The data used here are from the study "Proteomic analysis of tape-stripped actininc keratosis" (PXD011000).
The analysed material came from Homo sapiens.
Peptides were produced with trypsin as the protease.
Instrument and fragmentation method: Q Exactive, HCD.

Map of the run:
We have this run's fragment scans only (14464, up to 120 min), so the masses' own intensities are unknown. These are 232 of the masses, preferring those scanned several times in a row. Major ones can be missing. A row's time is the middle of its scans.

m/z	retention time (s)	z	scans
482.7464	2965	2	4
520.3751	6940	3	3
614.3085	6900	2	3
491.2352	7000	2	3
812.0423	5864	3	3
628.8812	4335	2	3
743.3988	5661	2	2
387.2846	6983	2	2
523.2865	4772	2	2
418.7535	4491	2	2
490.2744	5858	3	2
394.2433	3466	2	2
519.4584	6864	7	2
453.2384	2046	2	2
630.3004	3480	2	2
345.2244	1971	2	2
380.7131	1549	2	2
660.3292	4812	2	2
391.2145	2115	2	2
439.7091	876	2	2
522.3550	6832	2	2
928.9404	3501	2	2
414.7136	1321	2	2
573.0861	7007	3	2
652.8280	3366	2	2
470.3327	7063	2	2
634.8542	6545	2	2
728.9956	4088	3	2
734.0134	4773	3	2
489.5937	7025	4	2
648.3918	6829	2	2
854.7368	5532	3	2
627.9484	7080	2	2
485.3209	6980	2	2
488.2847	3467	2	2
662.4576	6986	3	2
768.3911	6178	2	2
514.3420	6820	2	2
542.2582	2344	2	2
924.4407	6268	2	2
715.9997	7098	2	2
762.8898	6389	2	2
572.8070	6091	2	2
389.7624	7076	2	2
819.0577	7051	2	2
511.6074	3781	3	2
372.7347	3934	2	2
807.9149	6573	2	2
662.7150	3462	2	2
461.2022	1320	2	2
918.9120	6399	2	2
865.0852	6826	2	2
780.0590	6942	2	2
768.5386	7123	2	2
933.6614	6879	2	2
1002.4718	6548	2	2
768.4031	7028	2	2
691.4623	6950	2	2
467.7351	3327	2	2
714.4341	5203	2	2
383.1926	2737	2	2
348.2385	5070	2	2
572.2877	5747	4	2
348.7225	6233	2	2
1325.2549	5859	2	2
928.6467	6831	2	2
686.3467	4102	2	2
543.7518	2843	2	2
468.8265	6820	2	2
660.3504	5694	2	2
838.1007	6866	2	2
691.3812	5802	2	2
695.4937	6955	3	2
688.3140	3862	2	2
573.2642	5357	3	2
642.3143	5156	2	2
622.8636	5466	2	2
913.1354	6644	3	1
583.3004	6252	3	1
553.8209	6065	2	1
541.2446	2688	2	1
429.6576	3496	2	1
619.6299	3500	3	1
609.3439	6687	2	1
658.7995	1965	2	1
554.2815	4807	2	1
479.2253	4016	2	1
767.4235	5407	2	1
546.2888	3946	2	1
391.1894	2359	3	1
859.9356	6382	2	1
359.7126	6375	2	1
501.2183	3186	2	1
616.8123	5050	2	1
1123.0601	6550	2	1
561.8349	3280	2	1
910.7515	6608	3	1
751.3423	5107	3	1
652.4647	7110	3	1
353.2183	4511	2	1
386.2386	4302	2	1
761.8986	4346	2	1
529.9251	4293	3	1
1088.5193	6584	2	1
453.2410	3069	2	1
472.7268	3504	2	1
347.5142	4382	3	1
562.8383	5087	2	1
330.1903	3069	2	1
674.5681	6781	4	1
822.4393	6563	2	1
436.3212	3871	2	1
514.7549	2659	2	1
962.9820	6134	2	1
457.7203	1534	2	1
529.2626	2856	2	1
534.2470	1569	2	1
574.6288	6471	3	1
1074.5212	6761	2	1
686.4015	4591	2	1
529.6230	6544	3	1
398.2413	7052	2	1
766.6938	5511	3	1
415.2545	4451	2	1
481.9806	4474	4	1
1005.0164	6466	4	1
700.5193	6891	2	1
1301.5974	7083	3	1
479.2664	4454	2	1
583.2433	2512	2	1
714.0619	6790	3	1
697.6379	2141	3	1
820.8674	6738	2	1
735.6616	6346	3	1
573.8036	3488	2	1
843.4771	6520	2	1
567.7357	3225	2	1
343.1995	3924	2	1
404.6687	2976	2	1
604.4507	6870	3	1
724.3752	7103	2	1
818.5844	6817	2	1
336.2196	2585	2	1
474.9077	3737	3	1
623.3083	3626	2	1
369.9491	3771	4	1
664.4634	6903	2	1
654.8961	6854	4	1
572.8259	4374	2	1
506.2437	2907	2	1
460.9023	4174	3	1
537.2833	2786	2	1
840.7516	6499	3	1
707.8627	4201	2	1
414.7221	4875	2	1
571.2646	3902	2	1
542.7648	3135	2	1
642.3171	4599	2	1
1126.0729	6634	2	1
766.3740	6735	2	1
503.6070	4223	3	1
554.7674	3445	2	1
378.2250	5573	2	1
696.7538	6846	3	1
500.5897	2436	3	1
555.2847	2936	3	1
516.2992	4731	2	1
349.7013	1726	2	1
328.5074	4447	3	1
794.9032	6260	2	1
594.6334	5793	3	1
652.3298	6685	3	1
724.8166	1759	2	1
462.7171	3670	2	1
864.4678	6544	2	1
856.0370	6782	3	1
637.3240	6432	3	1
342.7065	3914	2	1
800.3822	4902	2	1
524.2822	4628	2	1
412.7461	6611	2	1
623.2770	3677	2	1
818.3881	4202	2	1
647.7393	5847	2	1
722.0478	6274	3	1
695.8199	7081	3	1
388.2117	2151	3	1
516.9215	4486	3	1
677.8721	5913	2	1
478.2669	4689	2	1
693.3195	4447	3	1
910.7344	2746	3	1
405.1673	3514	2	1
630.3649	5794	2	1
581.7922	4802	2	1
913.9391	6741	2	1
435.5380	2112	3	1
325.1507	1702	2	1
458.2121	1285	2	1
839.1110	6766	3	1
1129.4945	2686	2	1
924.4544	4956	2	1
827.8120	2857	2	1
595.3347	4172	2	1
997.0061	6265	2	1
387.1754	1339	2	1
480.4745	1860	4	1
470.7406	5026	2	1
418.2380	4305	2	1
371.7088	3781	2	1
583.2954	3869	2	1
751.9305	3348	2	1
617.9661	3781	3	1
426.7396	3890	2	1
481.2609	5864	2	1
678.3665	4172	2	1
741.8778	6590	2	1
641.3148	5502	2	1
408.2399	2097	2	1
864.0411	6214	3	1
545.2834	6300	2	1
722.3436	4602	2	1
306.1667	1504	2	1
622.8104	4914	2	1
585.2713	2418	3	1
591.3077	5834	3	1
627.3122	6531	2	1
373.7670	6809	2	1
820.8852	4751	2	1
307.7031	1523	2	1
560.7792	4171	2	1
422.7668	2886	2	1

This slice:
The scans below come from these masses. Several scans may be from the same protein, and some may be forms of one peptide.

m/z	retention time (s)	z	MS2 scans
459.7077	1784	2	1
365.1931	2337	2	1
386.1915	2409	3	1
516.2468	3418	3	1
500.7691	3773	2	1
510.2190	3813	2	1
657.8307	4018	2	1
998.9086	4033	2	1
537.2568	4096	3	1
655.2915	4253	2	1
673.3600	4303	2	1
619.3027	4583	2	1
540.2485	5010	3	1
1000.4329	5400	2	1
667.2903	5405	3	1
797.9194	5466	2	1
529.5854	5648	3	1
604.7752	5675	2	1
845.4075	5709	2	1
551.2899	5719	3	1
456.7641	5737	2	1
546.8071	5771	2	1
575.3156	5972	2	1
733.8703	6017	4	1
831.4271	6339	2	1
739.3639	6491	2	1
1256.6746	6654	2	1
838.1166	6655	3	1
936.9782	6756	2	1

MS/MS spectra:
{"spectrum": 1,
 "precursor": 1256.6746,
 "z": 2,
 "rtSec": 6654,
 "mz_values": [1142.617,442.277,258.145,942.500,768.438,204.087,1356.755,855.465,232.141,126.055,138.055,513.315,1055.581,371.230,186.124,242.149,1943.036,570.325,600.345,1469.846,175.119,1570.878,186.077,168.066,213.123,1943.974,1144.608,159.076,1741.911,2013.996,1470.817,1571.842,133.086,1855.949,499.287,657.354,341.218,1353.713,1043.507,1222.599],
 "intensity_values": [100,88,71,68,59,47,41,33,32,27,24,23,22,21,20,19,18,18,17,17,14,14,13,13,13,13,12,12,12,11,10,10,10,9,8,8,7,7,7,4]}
ID: SAVLQASNGNTLTISISSPASAPIGR
Chance of being right: 99%
Protein: Protein-glutamine gamma-glutamyltransferase E (TGM3, Q08188)
Peak assignments: y1+ 175.119; y2+ 232.141; y4+ 442.277; y5+ 513.315; y6+ 600.345; y8+ 768.438; y9+ 855.465; y10+ 942.500; y11+ 1055.581; y12+ 1142.617; y14+ 1356.755; y15+ 1469.846; y16+ 1570.878; y20+ 1943.036; b2+ 159.076; b3+ 258.145; b4+ 371.230; b5+ 499.287; b6+ 570.325; b7+ 657.354; b11+ 1043.507; b14-NH3+ 1353.713; LQ internal 242.149; VLQ internal 341.218

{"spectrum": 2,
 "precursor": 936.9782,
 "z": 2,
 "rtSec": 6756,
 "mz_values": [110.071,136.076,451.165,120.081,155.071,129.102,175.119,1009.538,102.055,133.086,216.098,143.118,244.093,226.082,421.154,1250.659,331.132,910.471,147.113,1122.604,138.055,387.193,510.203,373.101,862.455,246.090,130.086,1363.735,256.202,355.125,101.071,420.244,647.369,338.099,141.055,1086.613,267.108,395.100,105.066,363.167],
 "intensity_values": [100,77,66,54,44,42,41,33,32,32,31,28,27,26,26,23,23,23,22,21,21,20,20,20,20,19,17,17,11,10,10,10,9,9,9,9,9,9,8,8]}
ID: [Carbamyl]-YTMALQIFSQGGISSVK
Chance of being right: 75%
Protein: Protein-glutamine gamma-glutamyltransferase E (TGM3, Q08188), if the peptide is right
Peak assignments: y1+ 147.113; y4+ 420.244; y7+ 647.369; y9+ 862.455; y10+ 1009.538; y11+ 1122.604; y12+ 1250.659; y13+ 1363.735; b4+ 510.203; y1-H2O+ 129.102; y1-NH3+ 130.086; b3-H2O+ 421.154; FSQ internal 363.167; Imm-Q 101.071; Imm-F 120.081; Imm-Y 136.076

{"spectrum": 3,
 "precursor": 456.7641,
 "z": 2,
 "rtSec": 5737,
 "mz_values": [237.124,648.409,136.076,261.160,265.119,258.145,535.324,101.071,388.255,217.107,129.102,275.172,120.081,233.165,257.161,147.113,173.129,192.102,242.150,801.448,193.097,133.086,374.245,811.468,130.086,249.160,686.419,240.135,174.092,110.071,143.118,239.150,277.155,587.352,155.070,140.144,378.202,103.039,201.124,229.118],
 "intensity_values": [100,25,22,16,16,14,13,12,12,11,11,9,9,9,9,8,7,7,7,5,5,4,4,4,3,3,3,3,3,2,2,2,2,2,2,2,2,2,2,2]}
ID: TYLFLQK
Chance of being right: 99%
Protein: Serpin B13 (SERPINB13, Q9UIV8)
Peak assignments: y1+ 147.113; y2+ 275.172; y3+ 388.255; y4+ 535.324; y5+ 648.409; y6+ 811.468; b2+ 265.119; b3+ 378.202; y1-H2O+ 129.102; y1-NH3+ 130.086; y2-H2O+ 257.161; y2-NH3+ 258.145; a2+ 237.124; LF-CO internal 233.165; LQ internal 242.150; YL-CO internal 249.160; LF internal 261.160; YL internal 277.155; LFL internal 374.245; Imm-Q 101.071; Imm-F 120.081; Imm-Y 136.076

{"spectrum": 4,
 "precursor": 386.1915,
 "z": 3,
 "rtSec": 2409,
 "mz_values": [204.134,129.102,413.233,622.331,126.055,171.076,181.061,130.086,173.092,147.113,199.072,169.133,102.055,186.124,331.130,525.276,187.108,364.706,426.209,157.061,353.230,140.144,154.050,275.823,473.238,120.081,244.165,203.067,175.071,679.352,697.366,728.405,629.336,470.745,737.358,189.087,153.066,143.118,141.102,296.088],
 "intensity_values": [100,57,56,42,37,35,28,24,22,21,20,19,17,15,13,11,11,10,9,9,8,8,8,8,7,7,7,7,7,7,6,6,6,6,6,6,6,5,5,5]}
ID: ESDPVRGPDGK
Chance of being right: 99%
Protein: Serine protease inhibitor Kazal-type 5 (SPINK5, Q9NQ38)
Peak assignments: y1+ 147.113; y2+ 204.134; y5+ 473.238; y6+ 629.336; y7+ 728.405; y7++ 364.706; y8++ 413.233; y8+++ 275.823; y9++ 470.745; y1-H2O+ 129.102; y1-NH3+ 130.086; y2-H2O+ 186.124; y2-NH3+ 187.108; b2-H2O+ 199.072; a1+ 102.055; a2+ 189.087; SD-CO internal 175.071; SD internal 203.067; PVR internal 353.230; RGPD internal 426.209; PVRGPD internal 622.331

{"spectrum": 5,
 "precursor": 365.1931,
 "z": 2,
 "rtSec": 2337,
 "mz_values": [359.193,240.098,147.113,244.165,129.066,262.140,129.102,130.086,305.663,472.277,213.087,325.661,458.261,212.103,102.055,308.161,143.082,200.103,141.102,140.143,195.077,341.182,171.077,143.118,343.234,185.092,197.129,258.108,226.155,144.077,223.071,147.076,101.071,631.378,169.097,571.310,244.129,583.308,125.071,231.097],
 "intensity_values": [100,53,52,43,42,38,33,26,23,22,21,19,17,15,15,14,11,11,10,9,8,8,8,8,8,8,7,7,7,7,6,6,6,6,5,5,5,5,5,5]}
ID: EAGITE[Dehydrated]K
Chance of being right: 50%
Other possibilities: EAGIT[Dehydrated]EK, 40%
Protein: Triosephosphate isomerase (TPI1, P60174)
Peak assignments, taking the likeliest candidate: y1+ 147.113; y3+ 359.193; y4+ 472.277; b3+ 258.108; y1-H2O+ 129.102; y1-NH3+ 130.086; y3-H2O+ 341.182; y6-NH3+ 583.308; b3-H2O+ 240.098; a1+ 102.055; AG-CO internal 101.071; AG internal 129.066; TE[Dehydrated]-CO internal 185.092; TE[Dehydrated]-H2O internal 195.077; TE[Dehydrated] internal 213.087

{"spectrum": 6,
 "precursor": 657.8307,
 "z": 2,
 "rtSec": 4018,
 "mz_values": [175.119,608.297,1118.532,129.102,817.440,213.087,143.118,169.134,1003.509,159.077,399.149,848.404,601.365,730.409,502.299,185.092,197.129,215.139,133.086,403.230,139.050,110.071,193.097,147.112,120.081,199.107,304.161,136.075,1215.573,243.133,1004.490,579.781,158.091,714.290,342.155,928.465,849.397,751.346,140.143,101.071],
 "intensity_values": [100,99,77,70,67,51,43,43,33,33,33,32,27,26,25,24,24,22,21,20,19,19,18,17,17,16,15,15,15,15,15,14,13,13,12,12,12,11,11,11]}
ID: VPDE[Carbamidomethyl]SEVVVER
Chance of being right: 85%
Other possibilities: VPD[Carbamidomethyl]ESEVVVER, 5%
Protein: Protein-glutamine gamma-glutamyltransferase E (TGM3, Q08188)
Peak assignments, taking the likeliest candidate: y1+ 175.119; y2+ 304.161; y3+ 403.230; y4+ 502.299; y5+ 601.365; y6+ 730.409; y7+ 817.440; y8+ 1003.509; y9+ 1118.532; y10++ 608.297; b2+ 197.129; b6+ 714.290; y1-NH3+ 158.091; a2+ 169.134; PD-CO internal 185.092; PD internal 213.087; PDE[Carbamidomethyl] internal 399.149

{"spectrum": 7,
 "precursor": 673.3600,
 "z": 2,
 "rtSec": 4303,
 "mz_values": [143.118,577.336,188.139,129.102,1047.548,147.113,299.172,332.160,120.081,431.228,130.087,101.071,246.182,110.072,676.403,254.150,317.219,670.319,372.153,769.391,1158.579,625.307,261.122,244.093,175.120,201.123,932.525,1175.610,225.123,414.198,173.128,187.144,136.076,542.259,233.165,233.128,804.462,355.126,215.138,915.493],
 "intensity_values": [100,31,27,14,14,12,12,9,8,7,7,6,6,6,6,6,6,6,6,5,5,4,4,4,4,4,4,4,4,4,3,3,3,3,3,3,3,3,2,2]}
ID: [Carbamidomethyl]-LQDQQVPYAVK
Chance of being right: 90%
Protein: Chitinase-3-like protein 2 (CHI3L2, Q15782)
Peak assignments: y1+ 147.113; y2+ 246.182; y3+ 317.219; y5+ 577.336; y6+ 676.403; y7+ 804.462; y8+ 932.525; y9+ 1047.548; y10+ 1175.610; b2+ 299.172; b3+ 414.198; b4+ 542.259; b5+ 670.319; b6+ 769.391; y1-H2O+ 129.102; y1-NH3+ 130.087; y8-NH3+ 915.493; y10-NH3+ 1158.579; a1+ 143.118; PY-CO internal 233.128; QD internal 244.093; PY internal 261.122; PYA internal 332.160; QDQ internal 372.153; VPYA internal 431.228; Imm-Q 101.071; Imm-Y 136.076

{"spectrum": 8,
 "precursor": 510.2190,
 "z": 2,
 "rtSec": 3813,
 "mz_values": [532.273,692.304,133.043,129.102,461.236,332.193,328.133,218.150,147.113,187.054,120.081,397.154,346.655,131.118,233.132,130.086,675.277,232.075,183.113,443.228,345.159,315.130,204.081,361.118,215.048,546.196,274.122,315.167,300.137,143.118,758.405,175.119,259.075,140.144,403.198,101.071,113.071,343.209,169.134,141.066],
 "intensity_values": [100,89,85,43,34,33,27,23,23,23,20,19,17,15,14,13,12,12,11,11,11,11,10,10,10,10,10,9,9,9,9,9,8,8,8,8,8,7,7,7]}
ID: C[Pyro-carbamidomethyl]ALC[Carbamidomethyl]AENAK
Chance of being right: 75%
Protein: Serine protease inhibitor Kazal-type 5 (SPINK5, Q9NQ38), if the peptide is right
Peak assignments: y1+ 147.113; y2+ 218.150; y3+ 332.193; y4+ 461.236; y5+ 532.273; y6+ 692.304; y6++ 346.655; y7++ 403.198; b2+ 215.048; b3+ 328.133; y1-H2O+ 129.102; y1-NH3+ 130.086; y3-NH3+ 315.167; y4-H2O+ 443.228; y6-NH3+ 675.277; a2+ 187.054; a3+ 300.137; C[Carbamidomethyl]A-CO internal 204.081; C[Carbamidomethyl]A internal 232.075; LC[Carbamidomethyl] internal 274.122; AEN internal 315.130; ALC[Carbamidomethyl] internal 345.159; C[Carbamidomethyl]AE internal 361.118; Imm-C(cam) 133.043

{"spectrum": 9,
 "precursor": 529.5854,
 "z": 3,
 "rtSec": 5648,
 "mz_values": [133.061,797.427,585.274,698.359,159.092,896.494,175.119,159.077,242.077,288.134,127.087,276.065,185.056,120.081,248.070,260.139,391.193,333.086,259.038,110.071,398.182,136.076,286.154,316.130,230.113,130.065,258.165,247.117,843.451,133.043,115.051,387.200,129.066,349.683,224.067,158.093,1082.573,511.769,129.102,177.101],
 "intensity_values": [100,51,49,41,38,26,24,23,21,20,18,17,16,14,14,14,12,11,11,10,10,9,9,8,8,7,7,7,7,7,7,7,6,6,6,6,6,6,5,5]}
ID: DC[Carbamidomethyl]GATWVVLGHSER
Chance of being right: 99%
Protein: Triosephosphate isomerase (TPI1, P60174)
Peak assignments: y1+ 175.119; y3+ 391.193; y5+ 585.274; y6+ 698.359; y6++ 349.683; y7+ 797.427; y8+ 896.494; y9+ 1082.573; b2+ 276.065; b3+ 333.086; y1-NH3+ 158.093; y2-H2O+ 286.154; a2+ 248.070; GA internal 129.066; GAT internal 230.113; TW-CO internal 260.139; TW internal 288.134; TWV internal 387.200; Imm-H 110.071; Imm-C(cam) 133.043; Imm-W 159.092

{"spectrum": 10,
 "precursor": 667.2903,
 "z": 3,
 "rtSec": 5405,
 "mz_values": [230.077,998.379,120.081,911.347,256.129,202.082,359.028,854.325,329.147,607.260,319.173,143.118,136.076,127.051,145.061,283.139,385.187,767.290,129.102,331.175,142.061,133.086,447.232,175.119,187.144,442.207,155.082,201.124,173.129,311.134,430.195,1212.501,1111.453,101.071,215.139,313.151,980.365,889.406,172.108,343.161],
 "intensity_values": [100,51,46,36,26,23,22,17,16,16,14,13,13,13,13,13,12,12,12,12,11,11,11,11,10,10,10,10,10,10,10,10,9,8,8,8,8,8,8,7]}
ID: [Carbamidomethyl]-DGVTGPGFTLSGSC[Carbamidomethyl]C[Carbamidomethyl]QGSR
Chance of being right: 70%
Protein: Ly6/PLAUR domain-containing protein 3 (LYPD3, O95274), if the peptide is right
Peak assignments: y1+ 175.119; y3+ 319.173; y4+ 447.232; y5+ 607.260; y6+ 767.290; y7+ 854.325; y8+ 911.347; y9+ 998.379; y10+ 1111.453; y11+ 1212.501; b2+ 230.077; b3+ 329.147; b4+ 430.195; b9+ 889.406; y9-H2O+ 980.365; b3-H2O+ 311.134; a1+ 145.061; a2+ 202.082; GP internal 155.082; VT-CO internal 173.129; TL-CO internal 187.144; VT internal 201.124; TL internal 215.139; TGP internal 256.129; TGPG internal 313.151; Imm-Q 101.071; Imm-F 120.081

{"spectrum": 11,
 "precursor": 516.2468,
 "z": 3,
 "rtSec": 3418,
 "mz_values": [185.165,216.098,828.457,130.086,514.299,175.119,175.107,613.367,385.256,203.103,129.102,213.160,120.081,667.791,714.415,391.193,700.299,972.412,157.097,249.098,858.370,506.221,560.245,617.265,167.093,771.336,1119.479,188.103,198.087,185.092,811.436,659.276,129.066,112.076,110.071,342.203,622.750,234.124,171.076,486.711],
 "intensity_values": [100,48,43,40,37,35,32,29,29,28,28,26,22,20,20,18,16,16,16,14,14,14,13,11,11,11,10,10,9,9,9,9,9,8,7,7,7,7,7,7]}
ID: VITNFNSAH[Carbamidomethyl]DTDR
Chance of being right: 90%
Protein: Protein-glutamine gamma-glutamyltransferase E (TGM3, Q08188)
Peak assignments: y1+ 175.119; y3+ 391.193; y4+ 506.221; y5+ 700.299; y6+ 771.336; y7+ 858.370; y8+ 972.412; y8++ 486.711; y9+ 1119.479; y9++ 560.245; y10++ 617.265; y11++ 667.791; b2+ 213.160; y11-NH3++ 659.276; a2+ 185.165; TN-CO internal 188.103; TN-H2O internal 198.087; TN internal 216.098; Imm-H 110.071; Imm-F 120.081

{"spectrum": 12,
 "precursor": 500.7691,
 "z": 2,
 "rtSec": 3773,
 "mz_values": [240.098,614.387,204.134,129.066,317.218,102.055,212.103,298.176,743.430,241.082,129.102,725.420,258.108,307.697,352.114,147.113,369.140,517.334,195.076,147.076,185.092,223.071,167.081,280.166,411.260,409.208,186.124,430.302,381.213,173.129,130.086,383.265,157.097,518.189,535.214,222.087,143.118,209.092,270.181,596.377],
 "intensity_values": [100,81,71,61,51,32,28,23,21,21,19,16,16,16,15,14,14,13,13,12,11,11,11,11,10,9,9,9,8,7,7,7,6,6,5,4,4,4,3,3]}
ID: EQEPSIIGK
Chance of being right: 99%
Protein: Protein-glutamine gamma-glutamyltransferase E (TGM3, Q08188)
Peak assignments: y1+ 147.113; y2+ 204.134; y3+ 317.218; y4+ 430.302; y5+ 517.334; y6+ 614.387; y6++ 307.697; y7+ 743.430; b2+ 258.108; y1-H2O+ 129.102; y1-NH3+ 130.086; y2-H2O+ 186.124; y6-H2O+ 596.377; y7-H2O+ 725.420; b2-H2O+ 240.098; b2-NH3+ 241.082; b3-H2O+ 369.140; a1+ 102.055; PS-CO internal 157.097; PS-H2O internal 167.081; PS internal 185.092; PSI-H2O internal 280.166; PSI internal 298.176; PSII internal 411.260

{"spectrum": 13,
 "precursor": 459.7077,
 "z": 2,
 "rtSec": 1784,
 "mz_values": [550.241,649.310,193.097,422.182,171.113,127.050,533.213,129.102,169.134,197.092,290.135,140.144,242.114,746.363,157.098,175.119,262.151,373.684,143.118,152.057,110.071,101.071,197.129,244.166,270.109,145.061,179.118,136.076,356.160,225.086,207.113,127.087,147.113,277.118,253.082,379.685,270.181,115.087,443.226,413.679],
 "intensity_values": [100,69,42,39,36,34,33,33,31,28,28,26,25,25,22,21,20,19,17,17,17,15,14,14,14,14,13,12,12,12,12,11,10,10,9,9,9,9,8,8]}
ID: [Carbamidomethyl]-DPVQC[Carbamidomethyl]SR
Chance of being right: 75%
Other possibilities: D[Carbamidomethyl]PVQC[Carbamidomethyl]SR, 15%
Protein: Parkinson disease protein 7 (PARK7, Q99497)
Peak assignments, taking the likeliest candidate: y1+ 175.119; y2+ 262.151; y3+ 422.182; y4+ 550.241; y5+ 649.310; y6+ 746.363; y6++ 373.684; b2+ 270.109; y4-NH3+ 533.213; a1+ 145.061; a2+ 242.114; PV-CO internal 169.134; PV internal 197.129; Imm-Q 101.071

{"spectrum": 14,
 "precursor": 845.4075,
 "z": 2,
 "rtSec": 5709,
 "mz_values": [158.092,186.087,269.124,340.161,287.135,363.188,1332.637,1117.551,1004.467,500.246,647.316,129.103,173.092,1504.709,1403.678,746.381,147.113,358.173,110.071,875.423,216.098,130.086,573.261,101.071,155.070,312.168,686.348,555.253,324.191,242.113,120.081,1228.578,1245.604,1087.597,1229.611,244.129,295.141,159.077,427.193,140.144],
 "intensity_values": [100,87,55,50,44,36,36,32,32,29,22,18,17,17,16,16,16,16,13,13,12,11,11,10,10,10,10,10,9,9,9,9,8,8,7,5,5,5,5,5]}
ID: [Carbamidomethyl]-GATASQLEEVFHSEK
Chance of being right: 75%
Protein: Serpin B13 (SERPINB13, Q9UIV8), if the peptide is right
Peak assignments: y1+ 147.113; y3+ 363.188; y4+ 500.246; y5+ 647.316; y6+ 746.381; y7+ 875.423; y8+ 1004.467; y9+ 1117.551; y10+ 1245.604; y11+ 1332.637; y12+ 1403.678; y13+ 1504.709; b2+ 186.087; b3+ 287.135; b4+ 358.173; b6+ 573.261; b7+ 686.348; y1-H2O+ 129.103; y1-NH3+ 130.086; y10-NH3+ 1228.578; b3-H2O+ 269.124; b4-H2O+ 340.161; b5-H2O+ 427.193; b6-H2O+ 555.253; a2+ 158.092; AS internal 159.077; AT internal 173.092; SQ internal 216.098; ATA internal 244.129; Imm-Q 101.071; Imm-H 110.071; Imm-F 120.081

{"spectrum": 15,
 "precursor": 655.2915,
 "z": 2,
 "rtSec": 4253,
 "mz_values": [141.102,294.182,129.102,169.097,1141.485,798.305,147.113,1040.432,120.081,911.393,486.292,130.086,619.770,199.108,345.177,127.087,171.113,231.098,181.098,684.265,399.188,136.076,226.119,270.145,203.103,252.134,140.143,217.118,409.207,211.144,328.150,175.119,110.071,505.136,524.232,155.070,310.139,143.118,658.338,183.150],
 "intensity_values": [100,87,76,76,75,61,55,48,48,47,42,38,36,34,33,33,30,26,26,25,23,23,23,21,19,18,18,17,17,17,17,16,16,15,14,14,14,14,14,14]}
ID: APTELNC[Carbamidomethyl]DDFK
Chance of being right: 99%
Protein: Serine protease inhibitor Kazal-type 5 (SPINK5, Q9NQ38)
Peak assignments: y1+ 147.113; y2+ 294.182; y3+ 409.207; y4+ 524.232; y5+ 684.265; y6+ 798.305; y7+ 911.393; y8+ 1040.432; y9+ 1141.485; y10++ 619.770; b2+ 169.097; b3+ 270.145; b4+ 399.188; y1-H2O+ 129.102; y1-NH3+ 130.086; b3-H2O+ 252.134; a2+ 141.102; PT-CO internal 171.113; PT-H2O internal 181.098; PT internal 199.108; TE-CO internal 203.103; TE internal 231.098; PTE-H2O internal 310.139; PTE internal 328.150; NC[Carbamidomethyl]DD internal 505.136; Imm-F 120.081

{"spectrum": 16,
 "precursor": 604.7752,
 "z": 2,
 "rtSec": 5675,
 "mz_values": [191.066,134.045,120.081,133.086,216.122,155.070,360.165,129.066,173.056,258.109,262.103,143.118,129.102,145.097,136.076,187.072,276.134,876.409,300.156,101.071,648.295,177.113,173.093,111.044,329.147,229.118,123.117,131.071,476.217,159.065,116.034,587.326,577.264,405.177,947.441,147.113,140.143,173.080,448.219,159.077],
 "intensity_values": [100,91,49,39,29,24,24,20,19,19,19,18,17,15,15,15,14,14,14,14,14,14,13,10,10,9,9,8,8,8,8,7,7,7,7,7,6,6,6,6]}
ID: TAFQEALDAAGD
Chance of being right: 99%
Protein: Thioredoxin (TXN, P10599)
Peak assignments: y1+ 134.045; y2+ 191.066; y3+ 262.103; b2+ 173.093; b4+ 448.219; b5+ 577.264; b6+ 648.295; b8+ 876.409; b9+ 947.441; y1-H2O+ 116.034; y2-H2O+ 173.056; a2+ 145.097; AG internal 129.066; DA-CO internal 159.077; DA internal 187.072; LD internal 229.118; QE internal 258.109; FQ internal 276.134; ALD internal 300.156; QEA internal 329.147; FQE internal 405.177; AFQE internal 476.217; Imm-Q 101.071; Imm-F 120.081

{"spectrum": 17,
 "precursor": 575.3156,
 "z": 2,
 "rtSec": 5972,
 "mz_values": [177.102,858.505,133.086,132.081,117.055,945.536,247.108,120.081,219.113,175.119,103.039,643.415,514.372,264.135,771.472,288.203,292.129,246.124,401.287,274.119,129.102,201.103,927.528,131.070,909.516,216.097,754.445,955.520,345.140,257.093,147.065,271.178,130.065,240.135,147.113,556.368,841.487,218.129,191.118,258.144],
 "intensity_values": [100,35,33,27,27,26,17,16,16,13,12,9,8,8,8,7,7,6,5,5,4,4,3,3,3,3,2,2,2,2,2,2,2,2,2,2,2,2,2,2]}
ID: [Carbamidomethyl]-FSSQELILR
Chance of being right: 85%
Protein: Protein-glutamine gamma-glutamyltransferase E (TGM3, Q08188)
Peak assignments: y1+ 175.119; y2+ 288.203; y3+ 401.287; y4+ 514.372; y5+ 643.415; y6+ 771.472; y7+ 858.505; y8+ 945.536; b2+ 292.129; y2-NH3+ 271.178; y6-NH3+ 754.445; y8-H2O+ 927.528; b2-H2O+ 274.119; a1+ 177.102; a2+ 264.135; SQ internal 216.097; SQE internal 345.140; Imm-F 120.081

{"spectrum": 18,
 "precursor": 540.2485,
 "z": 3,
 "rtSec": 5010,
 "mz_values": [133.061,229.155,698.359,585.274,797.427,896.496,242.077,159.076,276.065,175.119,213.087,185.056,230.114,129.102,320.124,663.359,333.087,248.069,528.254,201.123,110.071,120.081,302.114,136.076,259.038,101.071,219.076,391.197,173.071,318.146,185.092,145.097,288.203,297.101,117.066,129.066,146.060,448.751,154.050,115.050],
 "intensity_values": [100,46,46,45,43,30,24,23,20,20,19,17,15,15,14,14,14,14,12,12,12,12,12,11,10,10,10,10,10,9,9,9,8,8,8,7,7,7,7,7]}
Compared with scan 9, the neutral mass is about 31.99 Da heavier. Recurring here: that scan's b2+, b3+, y1+, y3+, y5+, y6+, y7+ and y8+.
ID: DC[Carbamidomethyl]GATW[Dioxidation]VVLGHSER
Chance of being right: 85%
Protein: Triosephosphate isomerase (TPI1, P60174)
Peak assignments: y1+ 175.119; y3+ 391.197; y4+ 528.254; y5+ 585.274; y6+ 698.359; y7+ 797.427; y8+ 896.496; y8++ 448.751; b2+ 276.065; b3+ 333.087; a2+ 248.069; GAT internal 230.114; Imm-H 110.071

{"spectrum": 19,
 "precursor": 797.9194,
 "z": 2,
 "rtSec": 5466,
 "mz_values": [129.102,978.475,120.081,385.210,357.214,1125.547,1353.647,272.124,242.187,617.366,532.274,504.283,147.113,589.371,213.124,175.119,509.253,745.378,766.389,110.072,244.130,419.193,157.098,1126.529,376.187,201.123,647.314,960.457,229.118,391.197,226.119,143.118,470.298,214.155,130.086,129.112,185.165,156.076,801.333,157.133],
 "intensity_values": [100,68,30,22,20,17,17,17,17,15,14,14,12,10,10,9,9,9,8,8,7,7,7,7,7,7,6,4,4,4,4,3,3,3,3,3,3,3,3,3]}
ID: IKDLFPDGSISSSTK
Chance of being right: 99%
Protein: Serpin B13 (SERPINB13, Q9UIV8)
Peak assignments: y1+ 147.113; y5+ 509.253; y8+ 766.389; y10+ 978.475; y11+ 1125.547; y13+ 1353.647; b2+ 242.187; b3+ 357.214; b4+ 470.298; b5+ 617.366; y1-H2O+ 129.102; y1-NH3+ 130.086; y10-H2O+ 960.457; a5+ 589.371; SI internal 201.123; DL internal 229.118; KD internal 244.130; DLF internal 376.187; KDLF internal 504.283; Imm-F 120.081

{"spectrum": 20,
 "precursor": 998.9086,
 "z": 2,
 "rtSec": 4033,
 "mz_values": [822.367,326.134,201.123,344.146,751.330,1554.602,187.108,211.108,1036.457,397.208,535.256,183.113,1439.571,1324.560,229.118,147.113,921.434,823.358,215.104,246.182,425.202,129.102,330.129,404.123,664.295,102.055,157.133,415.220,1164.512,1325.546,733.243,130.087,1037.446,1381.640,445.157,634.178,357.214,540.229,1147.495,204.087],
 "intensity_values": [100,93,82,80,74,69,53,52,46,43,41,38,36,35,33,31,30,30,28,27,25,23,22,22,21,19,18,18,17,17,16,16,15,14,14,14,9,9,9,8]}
ID: EVDVDDC[Carbamidomethyl]QDVASEC[Carbamidomethyl]EVK
Chance of being right: 99%
Protein: Thioredoxin (TXN, P10599)
Peak assignments: y1+ 147.113; y2+ 246.182; y4+ 535.256; y5+ 664.295; y6+ 751.330; y7+ 822.367; y8+ 921.434; y9+ 1036.457; y10+ 1164.512; y11+ 1324.560; y12+ 1439.571; y13+ 1554.602; b2+ 229.118; b3+ 344.146; y1-H2O+ 129.102; y1-NH3+ 130.087; y3-H2O+ 357.214; y10-NH3+ 1147.495; b2-H2O+ 211.108; b3-H2O+ 326.134; b4-H2O+ 425.202; b5-H2O+ 540.229; a1+ 102.055; a2+ 201.123; VD-CO internal 187.108; VD internal 215.104; DVD internal 330.129; DC[Carbamidomethyl]Q internal 404.123; DVDD internal 445.157

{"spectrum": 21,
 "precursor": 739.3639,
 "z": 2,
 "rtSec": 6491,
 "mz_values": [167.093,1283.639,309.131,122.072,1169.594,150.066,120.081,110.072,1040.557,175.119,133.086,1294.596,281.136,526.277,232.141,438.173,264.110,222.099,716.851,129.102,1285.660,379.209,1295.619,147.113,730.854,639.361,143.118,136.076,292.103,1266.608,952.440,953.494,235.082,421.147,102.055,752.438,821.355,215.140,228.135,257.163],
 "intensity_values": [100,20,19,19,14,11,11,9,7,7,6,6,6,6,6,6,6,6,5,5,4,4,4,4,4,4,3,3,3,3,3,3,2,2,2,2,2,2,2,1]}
ID: [Carbamidomethyl]-HNESNSILFFGR
Chance of being right: 45%
Other possibilities: H[Carbamidomethyl]NESNSILFFGR, 40%
Protein: Serpin B13 (SERPINB13, Q9UIV8)
Peak assignments, taking the likeliest candidate: y1+ 175.119; y2+ 232.141; y3+ 379.209; y4+ 526.277; y5+ 639.361; y6+ 752.438; y9+ 1040.557; y10+ 1169.594; y11+ 1283.639; b2+ 309.131; b3+ 438.173; b8+ 952.440; y11-NH3+ 1266.608; b2-NH3+ 292.103; b3-NH3+ 421.147; b7-H2O+ 821.355; a1+ 167.093; a2+ 281.136; prec-NH3++ 730.854; Imm-E 102.055; Imm-H 110.072; Imm-F 120.081

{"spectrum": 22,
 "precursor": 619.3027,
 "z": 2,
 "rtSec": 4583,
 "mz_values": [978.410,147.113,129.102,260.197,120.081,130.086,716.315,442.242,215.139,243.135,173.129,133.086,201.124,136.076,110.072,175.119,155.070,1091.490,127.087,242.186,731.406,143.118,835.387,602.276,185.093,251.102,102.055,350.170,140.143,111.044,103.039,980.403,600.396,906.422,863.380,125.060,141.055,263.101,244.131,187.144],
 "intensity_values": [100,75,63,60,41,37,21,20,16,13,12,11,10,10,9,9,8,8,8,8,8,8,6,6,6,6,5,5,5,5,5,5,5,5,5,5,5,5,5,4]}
ID: [Carbamidomethyl]-RLDC[Carbamidomethyl]NFDIK
Chance of being right: 60%
Other possibilities: RLD[Carbamidomethyl]C[Carbamidomethyl]NFDIK, 5%
Protein: E3 ubiquitin-protein ligase RNF13 (RNF13, O43567), if the peptide is right
Peak assignments, taking the likeliest candidate: y1+ 147.113; y2+ 260.197; b3+ 442.242; b4+ 602.276; b5+ 716.315; b6+ 863.380; b7+ 978.410; b8+ 1091.490; y1-H2O+ 129.102; y1-NH3+ 130.086; y2-H2O+ 242.186; a6+ 835.387; FD internal 263.101; Imm-F 120.081

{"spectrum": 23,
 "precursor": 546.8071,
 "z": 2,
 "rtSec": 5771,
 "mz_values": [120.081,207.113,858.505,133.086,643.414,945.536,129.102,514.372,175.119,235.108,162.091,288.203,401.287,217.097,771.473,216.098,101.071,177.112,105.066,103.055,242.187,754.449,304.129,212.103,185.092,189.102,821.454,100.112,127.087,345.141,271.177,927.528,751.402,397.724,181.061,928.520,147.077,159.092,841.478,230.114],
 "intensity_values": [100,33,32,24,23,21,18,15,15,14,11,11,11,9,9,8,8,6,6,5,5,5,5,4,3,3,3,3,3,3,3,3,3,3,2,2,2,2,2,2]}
Compared with scan 17, this peptide measures about 57.02 Da lighter. The peaks in common include scan 17's y1+, y2+, y3+, y4+, y5+, y6+, y7+ and y8+. Shifted by that mass: that scan's b2+ to 235.108.
ID: FSSQELILR
Chance of being right: 99%
Protein: Protein-glutamine gamma-glutamyltransferase E (TGM3, Q08188)
Peak assignments: y1+ 175.119; y2+ 288.203; y3+ 401.287; y4+ 514.372; y5+ 643.414; y6+ 771.473; y7+ 858.505; y8+ 945.536; b2+ 235.108; y2-NH3+ 271.177; y6-NH3+ 754.449; y7-NH3+ 841.478; y8-H2O+ 927.528; b2-H2O+ 217.097; b3-H2O+ 304.129; a2+ 207.113; SQ internal 216.098; SQE internal 345.141; Imm-Q 101.071; Imm-F 120.081

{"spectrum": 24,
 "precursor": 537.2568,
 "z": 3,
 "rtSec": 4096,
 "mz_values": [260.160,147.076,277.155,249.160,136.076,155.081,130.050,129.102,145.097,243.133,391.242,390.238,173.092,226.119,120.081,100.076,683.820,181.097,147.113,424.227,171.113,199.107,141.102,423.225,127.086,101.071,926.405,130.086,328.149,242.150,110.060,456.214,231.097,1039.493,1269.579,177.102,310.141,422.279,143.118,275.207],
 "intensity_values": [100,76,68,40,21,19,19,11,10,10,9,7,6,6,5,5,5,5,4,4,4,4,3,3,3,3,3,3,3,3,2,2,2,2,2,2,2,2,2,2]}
ID: ATAPTELNC[Carbamidomethyl]DDFKK
Chance of being right: 99%
Protein: Serine protease inhibitor Kazal-type 5 (SPINK5, Q9NQ38)
Peak assignments: y1+ 147.113; y2+ 275.207; y3+ 422.279; y7+ 926.405; y8+ 1039.493; y10+ 1269.579; y11++ 683.820; y11+++ 456.214; b2+ 173.092; y1-H2O+ 129.102; y1-NH3+ 130.086; b2-H2O+ 155.081; b3-H2O+ 226.119; a2+ 145.097; Imm-F 120.081

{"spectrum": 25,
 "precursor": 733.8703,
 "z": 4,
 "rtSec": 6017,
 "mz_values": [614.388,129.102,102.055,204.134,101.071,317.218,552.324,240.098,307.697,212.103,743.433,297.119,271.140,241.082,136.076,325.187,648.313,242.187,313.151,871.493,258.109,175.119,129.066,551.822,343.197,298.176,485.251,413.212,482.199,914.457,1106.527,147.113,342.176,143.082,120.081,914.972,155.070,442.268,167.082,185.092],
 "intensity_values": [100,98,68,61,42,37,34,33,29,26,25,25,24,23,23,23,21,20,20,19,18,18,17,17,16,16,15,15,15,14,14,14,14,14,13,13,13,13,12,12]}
ID: no reliable match

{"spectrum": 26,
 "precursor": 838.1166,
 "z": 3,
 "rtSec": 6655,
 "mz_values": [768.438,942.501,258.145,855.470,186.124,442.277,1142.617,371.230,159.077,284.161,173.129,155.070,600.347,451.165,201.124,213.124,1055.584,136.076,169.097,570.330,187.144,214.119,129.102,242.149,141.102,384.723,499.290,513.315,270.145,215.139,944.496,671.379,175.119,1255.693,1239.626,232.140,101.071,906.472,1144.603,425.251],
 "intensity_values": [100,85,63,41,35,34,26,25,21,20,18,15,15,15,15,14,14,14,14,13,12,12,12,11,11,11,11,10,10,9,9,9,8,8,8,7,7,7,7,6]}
The same neutral mass as scan 1, in a different charge state and at about the same time. The peaks in common include scan 1's y4+, y5+, y6+, y8+, y9+, y10+, y11+ and y12+.
ID: SAVLQASNGNTLTISISSPASAPIGR
Chance of being right: 99%
Protein: Protein-glutamine gamma-glutamyltransferase E (TGM3, Q08188)
Peak assignments: y1+ 175.119; y2+ 232.140; y4+ 442.277; y5+ 513.315; y6+ 600.347; y7+ 671.379; y8+ 768.438; y8++ 384.723; y9+ 855.470; y10+ 942.501; y11+ 1055.584; y12+ 1142.617; y13+ 1255.693; b2+ 159.077; b3+ 258.145; b4+ 371.230; b5+ 499.290; b6+ 570.330; y4-NH3+ 425.251; b13-H2O+ 1239.626; PA-CO internal 141.102; PA internal 169.097; IS-CO internal 173.129; TL-CO internal 187.144; IS internal 201.124; TL internal 215.139; LQ internal 242.149; Imm-Q 101.071

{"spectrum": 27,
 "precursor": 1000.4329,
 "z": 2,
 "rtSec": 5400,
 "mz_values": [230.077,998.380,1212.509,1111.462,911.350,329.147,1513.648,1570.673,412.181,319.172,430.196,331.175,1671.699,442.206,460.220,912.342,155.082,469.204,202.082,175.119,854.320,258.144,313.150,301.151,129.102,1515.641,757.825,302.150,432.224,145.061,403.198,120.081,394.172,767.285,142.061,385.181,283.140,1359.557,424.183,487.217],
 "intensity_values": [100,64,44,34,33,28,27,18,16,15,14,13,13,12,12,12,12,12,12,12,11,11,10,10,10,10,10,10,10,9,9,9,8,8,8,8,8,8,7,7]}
ID: [Carbamidomethyl]-DGVTGPGFTLSGSC[Carbamidomethyl]C[Carbamidomethyl]QGSR
Chance of being right: 70%
Protein: Ly6/PLAUR domain-containing protein 3 (LYPD3, O95274), if the peptide is right
Peak assignments: y1+ 175.119; y3+ 319.172; y6+ 767.285; y7+ 854.320; y8+ 911.350; y9+ 998.380; y10+ 1111.462; y11+ 1212.509; y12+ 1359.557; y14+ 1513.648; y15+ 1570.673; y16+ 1671.699; b2+ 230.077; b3+ 329.147; b4+ 430.196; b5+ 487.217; y3-NH3+ 302.150; b4-H2O+ 412.181; b5-H2O+ 469.204; a1+ 145.061; a2+ 202.082; a3+ 301.151; GP internal 155.082; GVT internal 258.144; TGPG internal 313.150; PGFT internal 403.198; Imm-F 120.081

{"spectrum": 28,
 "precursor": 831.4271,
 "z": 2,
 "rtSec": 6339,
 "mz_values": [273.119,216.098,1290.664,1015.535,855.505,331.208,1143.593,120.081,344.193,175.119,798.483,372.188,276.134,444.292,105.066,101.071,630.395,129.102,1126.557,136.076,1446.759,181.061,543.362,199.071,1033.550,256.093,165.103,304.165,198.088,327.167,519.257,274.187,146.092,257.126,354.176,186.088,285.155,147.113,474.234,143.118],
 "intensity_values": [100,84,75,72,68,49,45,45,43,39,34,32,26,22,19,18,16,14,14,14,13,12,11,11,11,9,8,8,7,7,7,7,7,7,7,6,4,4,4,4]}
ID: SQGVFQC[Carbamidomethyl]GPASVIGVR
Chance of being right: 99%
Protein: Protein-glutamine gamma-glutamyltransferase E (TGM3, Q08188)
Peak assignments: y1+ 175.119; y2+ 274.187; y3+ 331.208; y4+ 444.292; y5+ 543.362; y6+ 630.395; y8+ 798.483; y9+ 855.505; y10+ 1015.535; y11+ 1143.593; y12+ 1290.664; y14+ 1446.759; b2+ 216.098; b3+ 273.119; b4+ 372.188; b5+ 519.257; b2-H2O+ 198.088; b2-NH3+ 199.071; b3-NH3+ 256.093; b4-H2O+ 354.176; a4+ 344.193; QG internal 186.088; FQ internal 276.134; QGV internal 285.155; GVF internal 304.165; Imm-Q 101.071; Imm-F 120.081

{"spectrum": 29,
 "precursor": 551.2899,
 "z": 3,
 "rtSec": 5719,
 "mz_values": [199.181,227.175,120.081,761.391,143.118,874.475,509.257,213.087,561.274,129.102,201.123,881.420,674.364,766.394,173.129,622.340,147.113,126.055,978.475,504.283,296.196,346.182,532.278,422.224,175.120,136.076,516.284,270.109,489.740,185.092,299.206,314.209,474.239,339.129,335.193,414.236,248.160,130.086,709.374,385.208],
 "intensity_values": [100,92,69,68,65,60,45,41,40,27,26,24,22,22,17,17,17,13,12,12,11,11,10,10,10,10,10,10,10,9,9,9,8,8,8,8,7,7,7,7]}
Relative to scan 19, the neutral mass is about 57.02 Da heavier. Recurring here: scan 19's y1+, y5+, y8+ and y10+. Shifted by that mass: that scan's b2+ to 299.206, b3+ to 414.236.
ID: [Carbamidomethyl]-IKDLFPDGSISSSTK
Chance of being right: 70%
Protein: Serpin B13 (SERPINB13, Q9UIV8), if the peptide is right
Peak assignments: y1+ 147.113; y2+ 248.160; y3+ 335.193; y4+ 422.224; y5+ 509.257; y6+ 622.340; y7+ 709.374; y8+ 766.394; y9+ 881.420; y10+ 978.475; y10++ 489.740; b2+ 299.206; b3+ 414.236; y1-H2O+ 129.102; y1-NH3+ 130.086; y7-H2O++ 346.182; a1+ 143.118; PDG internal 270.109; KDLF internal 504.283; Imm-F 120.081

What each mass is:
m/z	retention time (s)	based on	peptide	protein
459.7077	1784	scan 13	[Carbamidomethyl]-DPVQC[Carbamidomethyl]SR (site uncertain)	PARK7
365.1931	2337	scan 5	EAGITE[Dehydrated]K (site uncertain)	TPI1
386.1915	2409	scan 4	ESDPVRGPDGK	SPINK5
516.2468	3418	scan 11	VITNFNSAH[Carbamidomethyl]DTDR	TGM3
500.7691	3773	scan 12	EQEPSIIGK	TGM3
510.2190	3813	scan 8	C[Pyro-carbamidomethyl]ALC[Carbamidomethyl]AENAK (uncertain)	SPINK5, if the peptide is right
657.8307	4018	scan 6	VPDE[Carbamidomethyl]SEVVVER (site uncertain)	TGM3
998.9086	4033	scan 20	EVDVDDC[Carbamidomethyl]QDVASEC[Carbamidomethyl]EVK	TXN
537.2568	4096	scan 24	ATAPTELNC[Carbamidomethyl]DDFKK	SPINK5
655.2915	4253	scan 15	APTELNC[Carbamidomethyl]DDFK	SPINK5
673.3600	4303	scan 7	[Carbamidomethyl]-LQDQQVPYAVK	CHI3L2
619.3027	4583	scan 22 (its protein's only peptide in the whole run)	[Carbamidomethyl]-RLDC[Carbamidomethyl]NFDIK (uncertain)	RNF13, if the peptide is right (rests on one peptide)
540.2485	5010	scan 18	DC[Carbamidomethyl]GATW[Dioxidation]VVLGHSER	TPI1
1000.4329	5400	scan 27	[Carbamidomethyl]-DGVTGPGFTLSGSC[Carbamidomethyl]C[Carbamidomethyl]QGSR (uncertain)	LYPD3, if the peptide is right
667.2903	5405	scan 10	[Carbamidomethyl]-DGVTGPGFTLSGSC[Carbamidomethyl]C[Carbamidomethyl]QGSR (uncertain)	LYPD3, if the peptide is right
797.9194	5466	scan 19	IKDLFPDGSISSSTK	SERPINB13
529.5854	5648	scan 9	DC[Carbamidomethyl]GATWVVLGHSER	TPI1
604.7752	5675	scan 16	TAFQEALDAAGD	TXN
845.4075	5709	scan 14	[Carbamidomethyl]-GATASQLEEVFHSEK (uncertain)	SERPINB13, if the peptide is right
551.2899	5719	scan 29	[Carbamidomethyl]-IKDLFPDGSISSSTK (uncertain)	SERPINB13, if the peptide is right
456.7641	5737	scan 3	TYLFLQK	SERPINB13
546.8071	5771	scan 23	FSSQELILR	TGM3
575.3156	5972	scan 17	[Carbamidomethyl]-FSSQELILR	TGM3
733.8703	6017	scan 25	not assigned	-
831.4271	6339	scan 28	SQGVFQC[Carbamidomethyl]GPASVIGVR	TGM3
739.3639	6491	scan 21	[Carbamidomethyl]-HNESNSILFFGR (site uncertain)	SERPINB13
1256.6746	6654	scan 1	SAVLQASNGNTLTISISSPASAPIGR	TGM3
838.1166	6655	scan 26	SAVLQASNGNTLTISISSPASAPIGR	TGM3
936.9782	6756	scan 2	[Carbamyl]-YTMALQIFSQGGISSVK (uncertain)	TGM3, if the peptide is right

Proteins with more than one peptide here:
- Scans 1, 6, 11, 12, 17, 23, 26 and 28: 6 peptides of Protein-glutamine gamma-glutamyltransferase E (TGM3, Q08188). These scans cover residues 25-33, 85-110, 293-305, 361-376, 478-486 and 578-588 of its 693 residues. Scan 2 may belong here too.
- Scans 3, 19 and 21: 3 peptides of Serpin B13 (SERPINB13, Q9UIV8). These scans cover residues 113-119, 160-174 and 376-387 of its 391 residues. Scans 14 and 29 may belong here too.
- Scans 4, 15 and 24: 3 peptides of Serine protease inhibitor Kazal-type 5 (SPINK5, Q9NQ38). These scans cover residues 89-102 and 791-801 of its 1064 residues. Scan 8 may belong here too.
- Scans 5, 9 and 18: 2 peptides of Triosephosphate isomerase (TPI1, P60174). These scans cover residues 86-99 and 136-142 of its 249 residues.
- Scans 16 and 20: 2 peptides of Thioredoxin (TXN, P10599). These scans cover residues 9-20 and 56-72 of its 105 residues.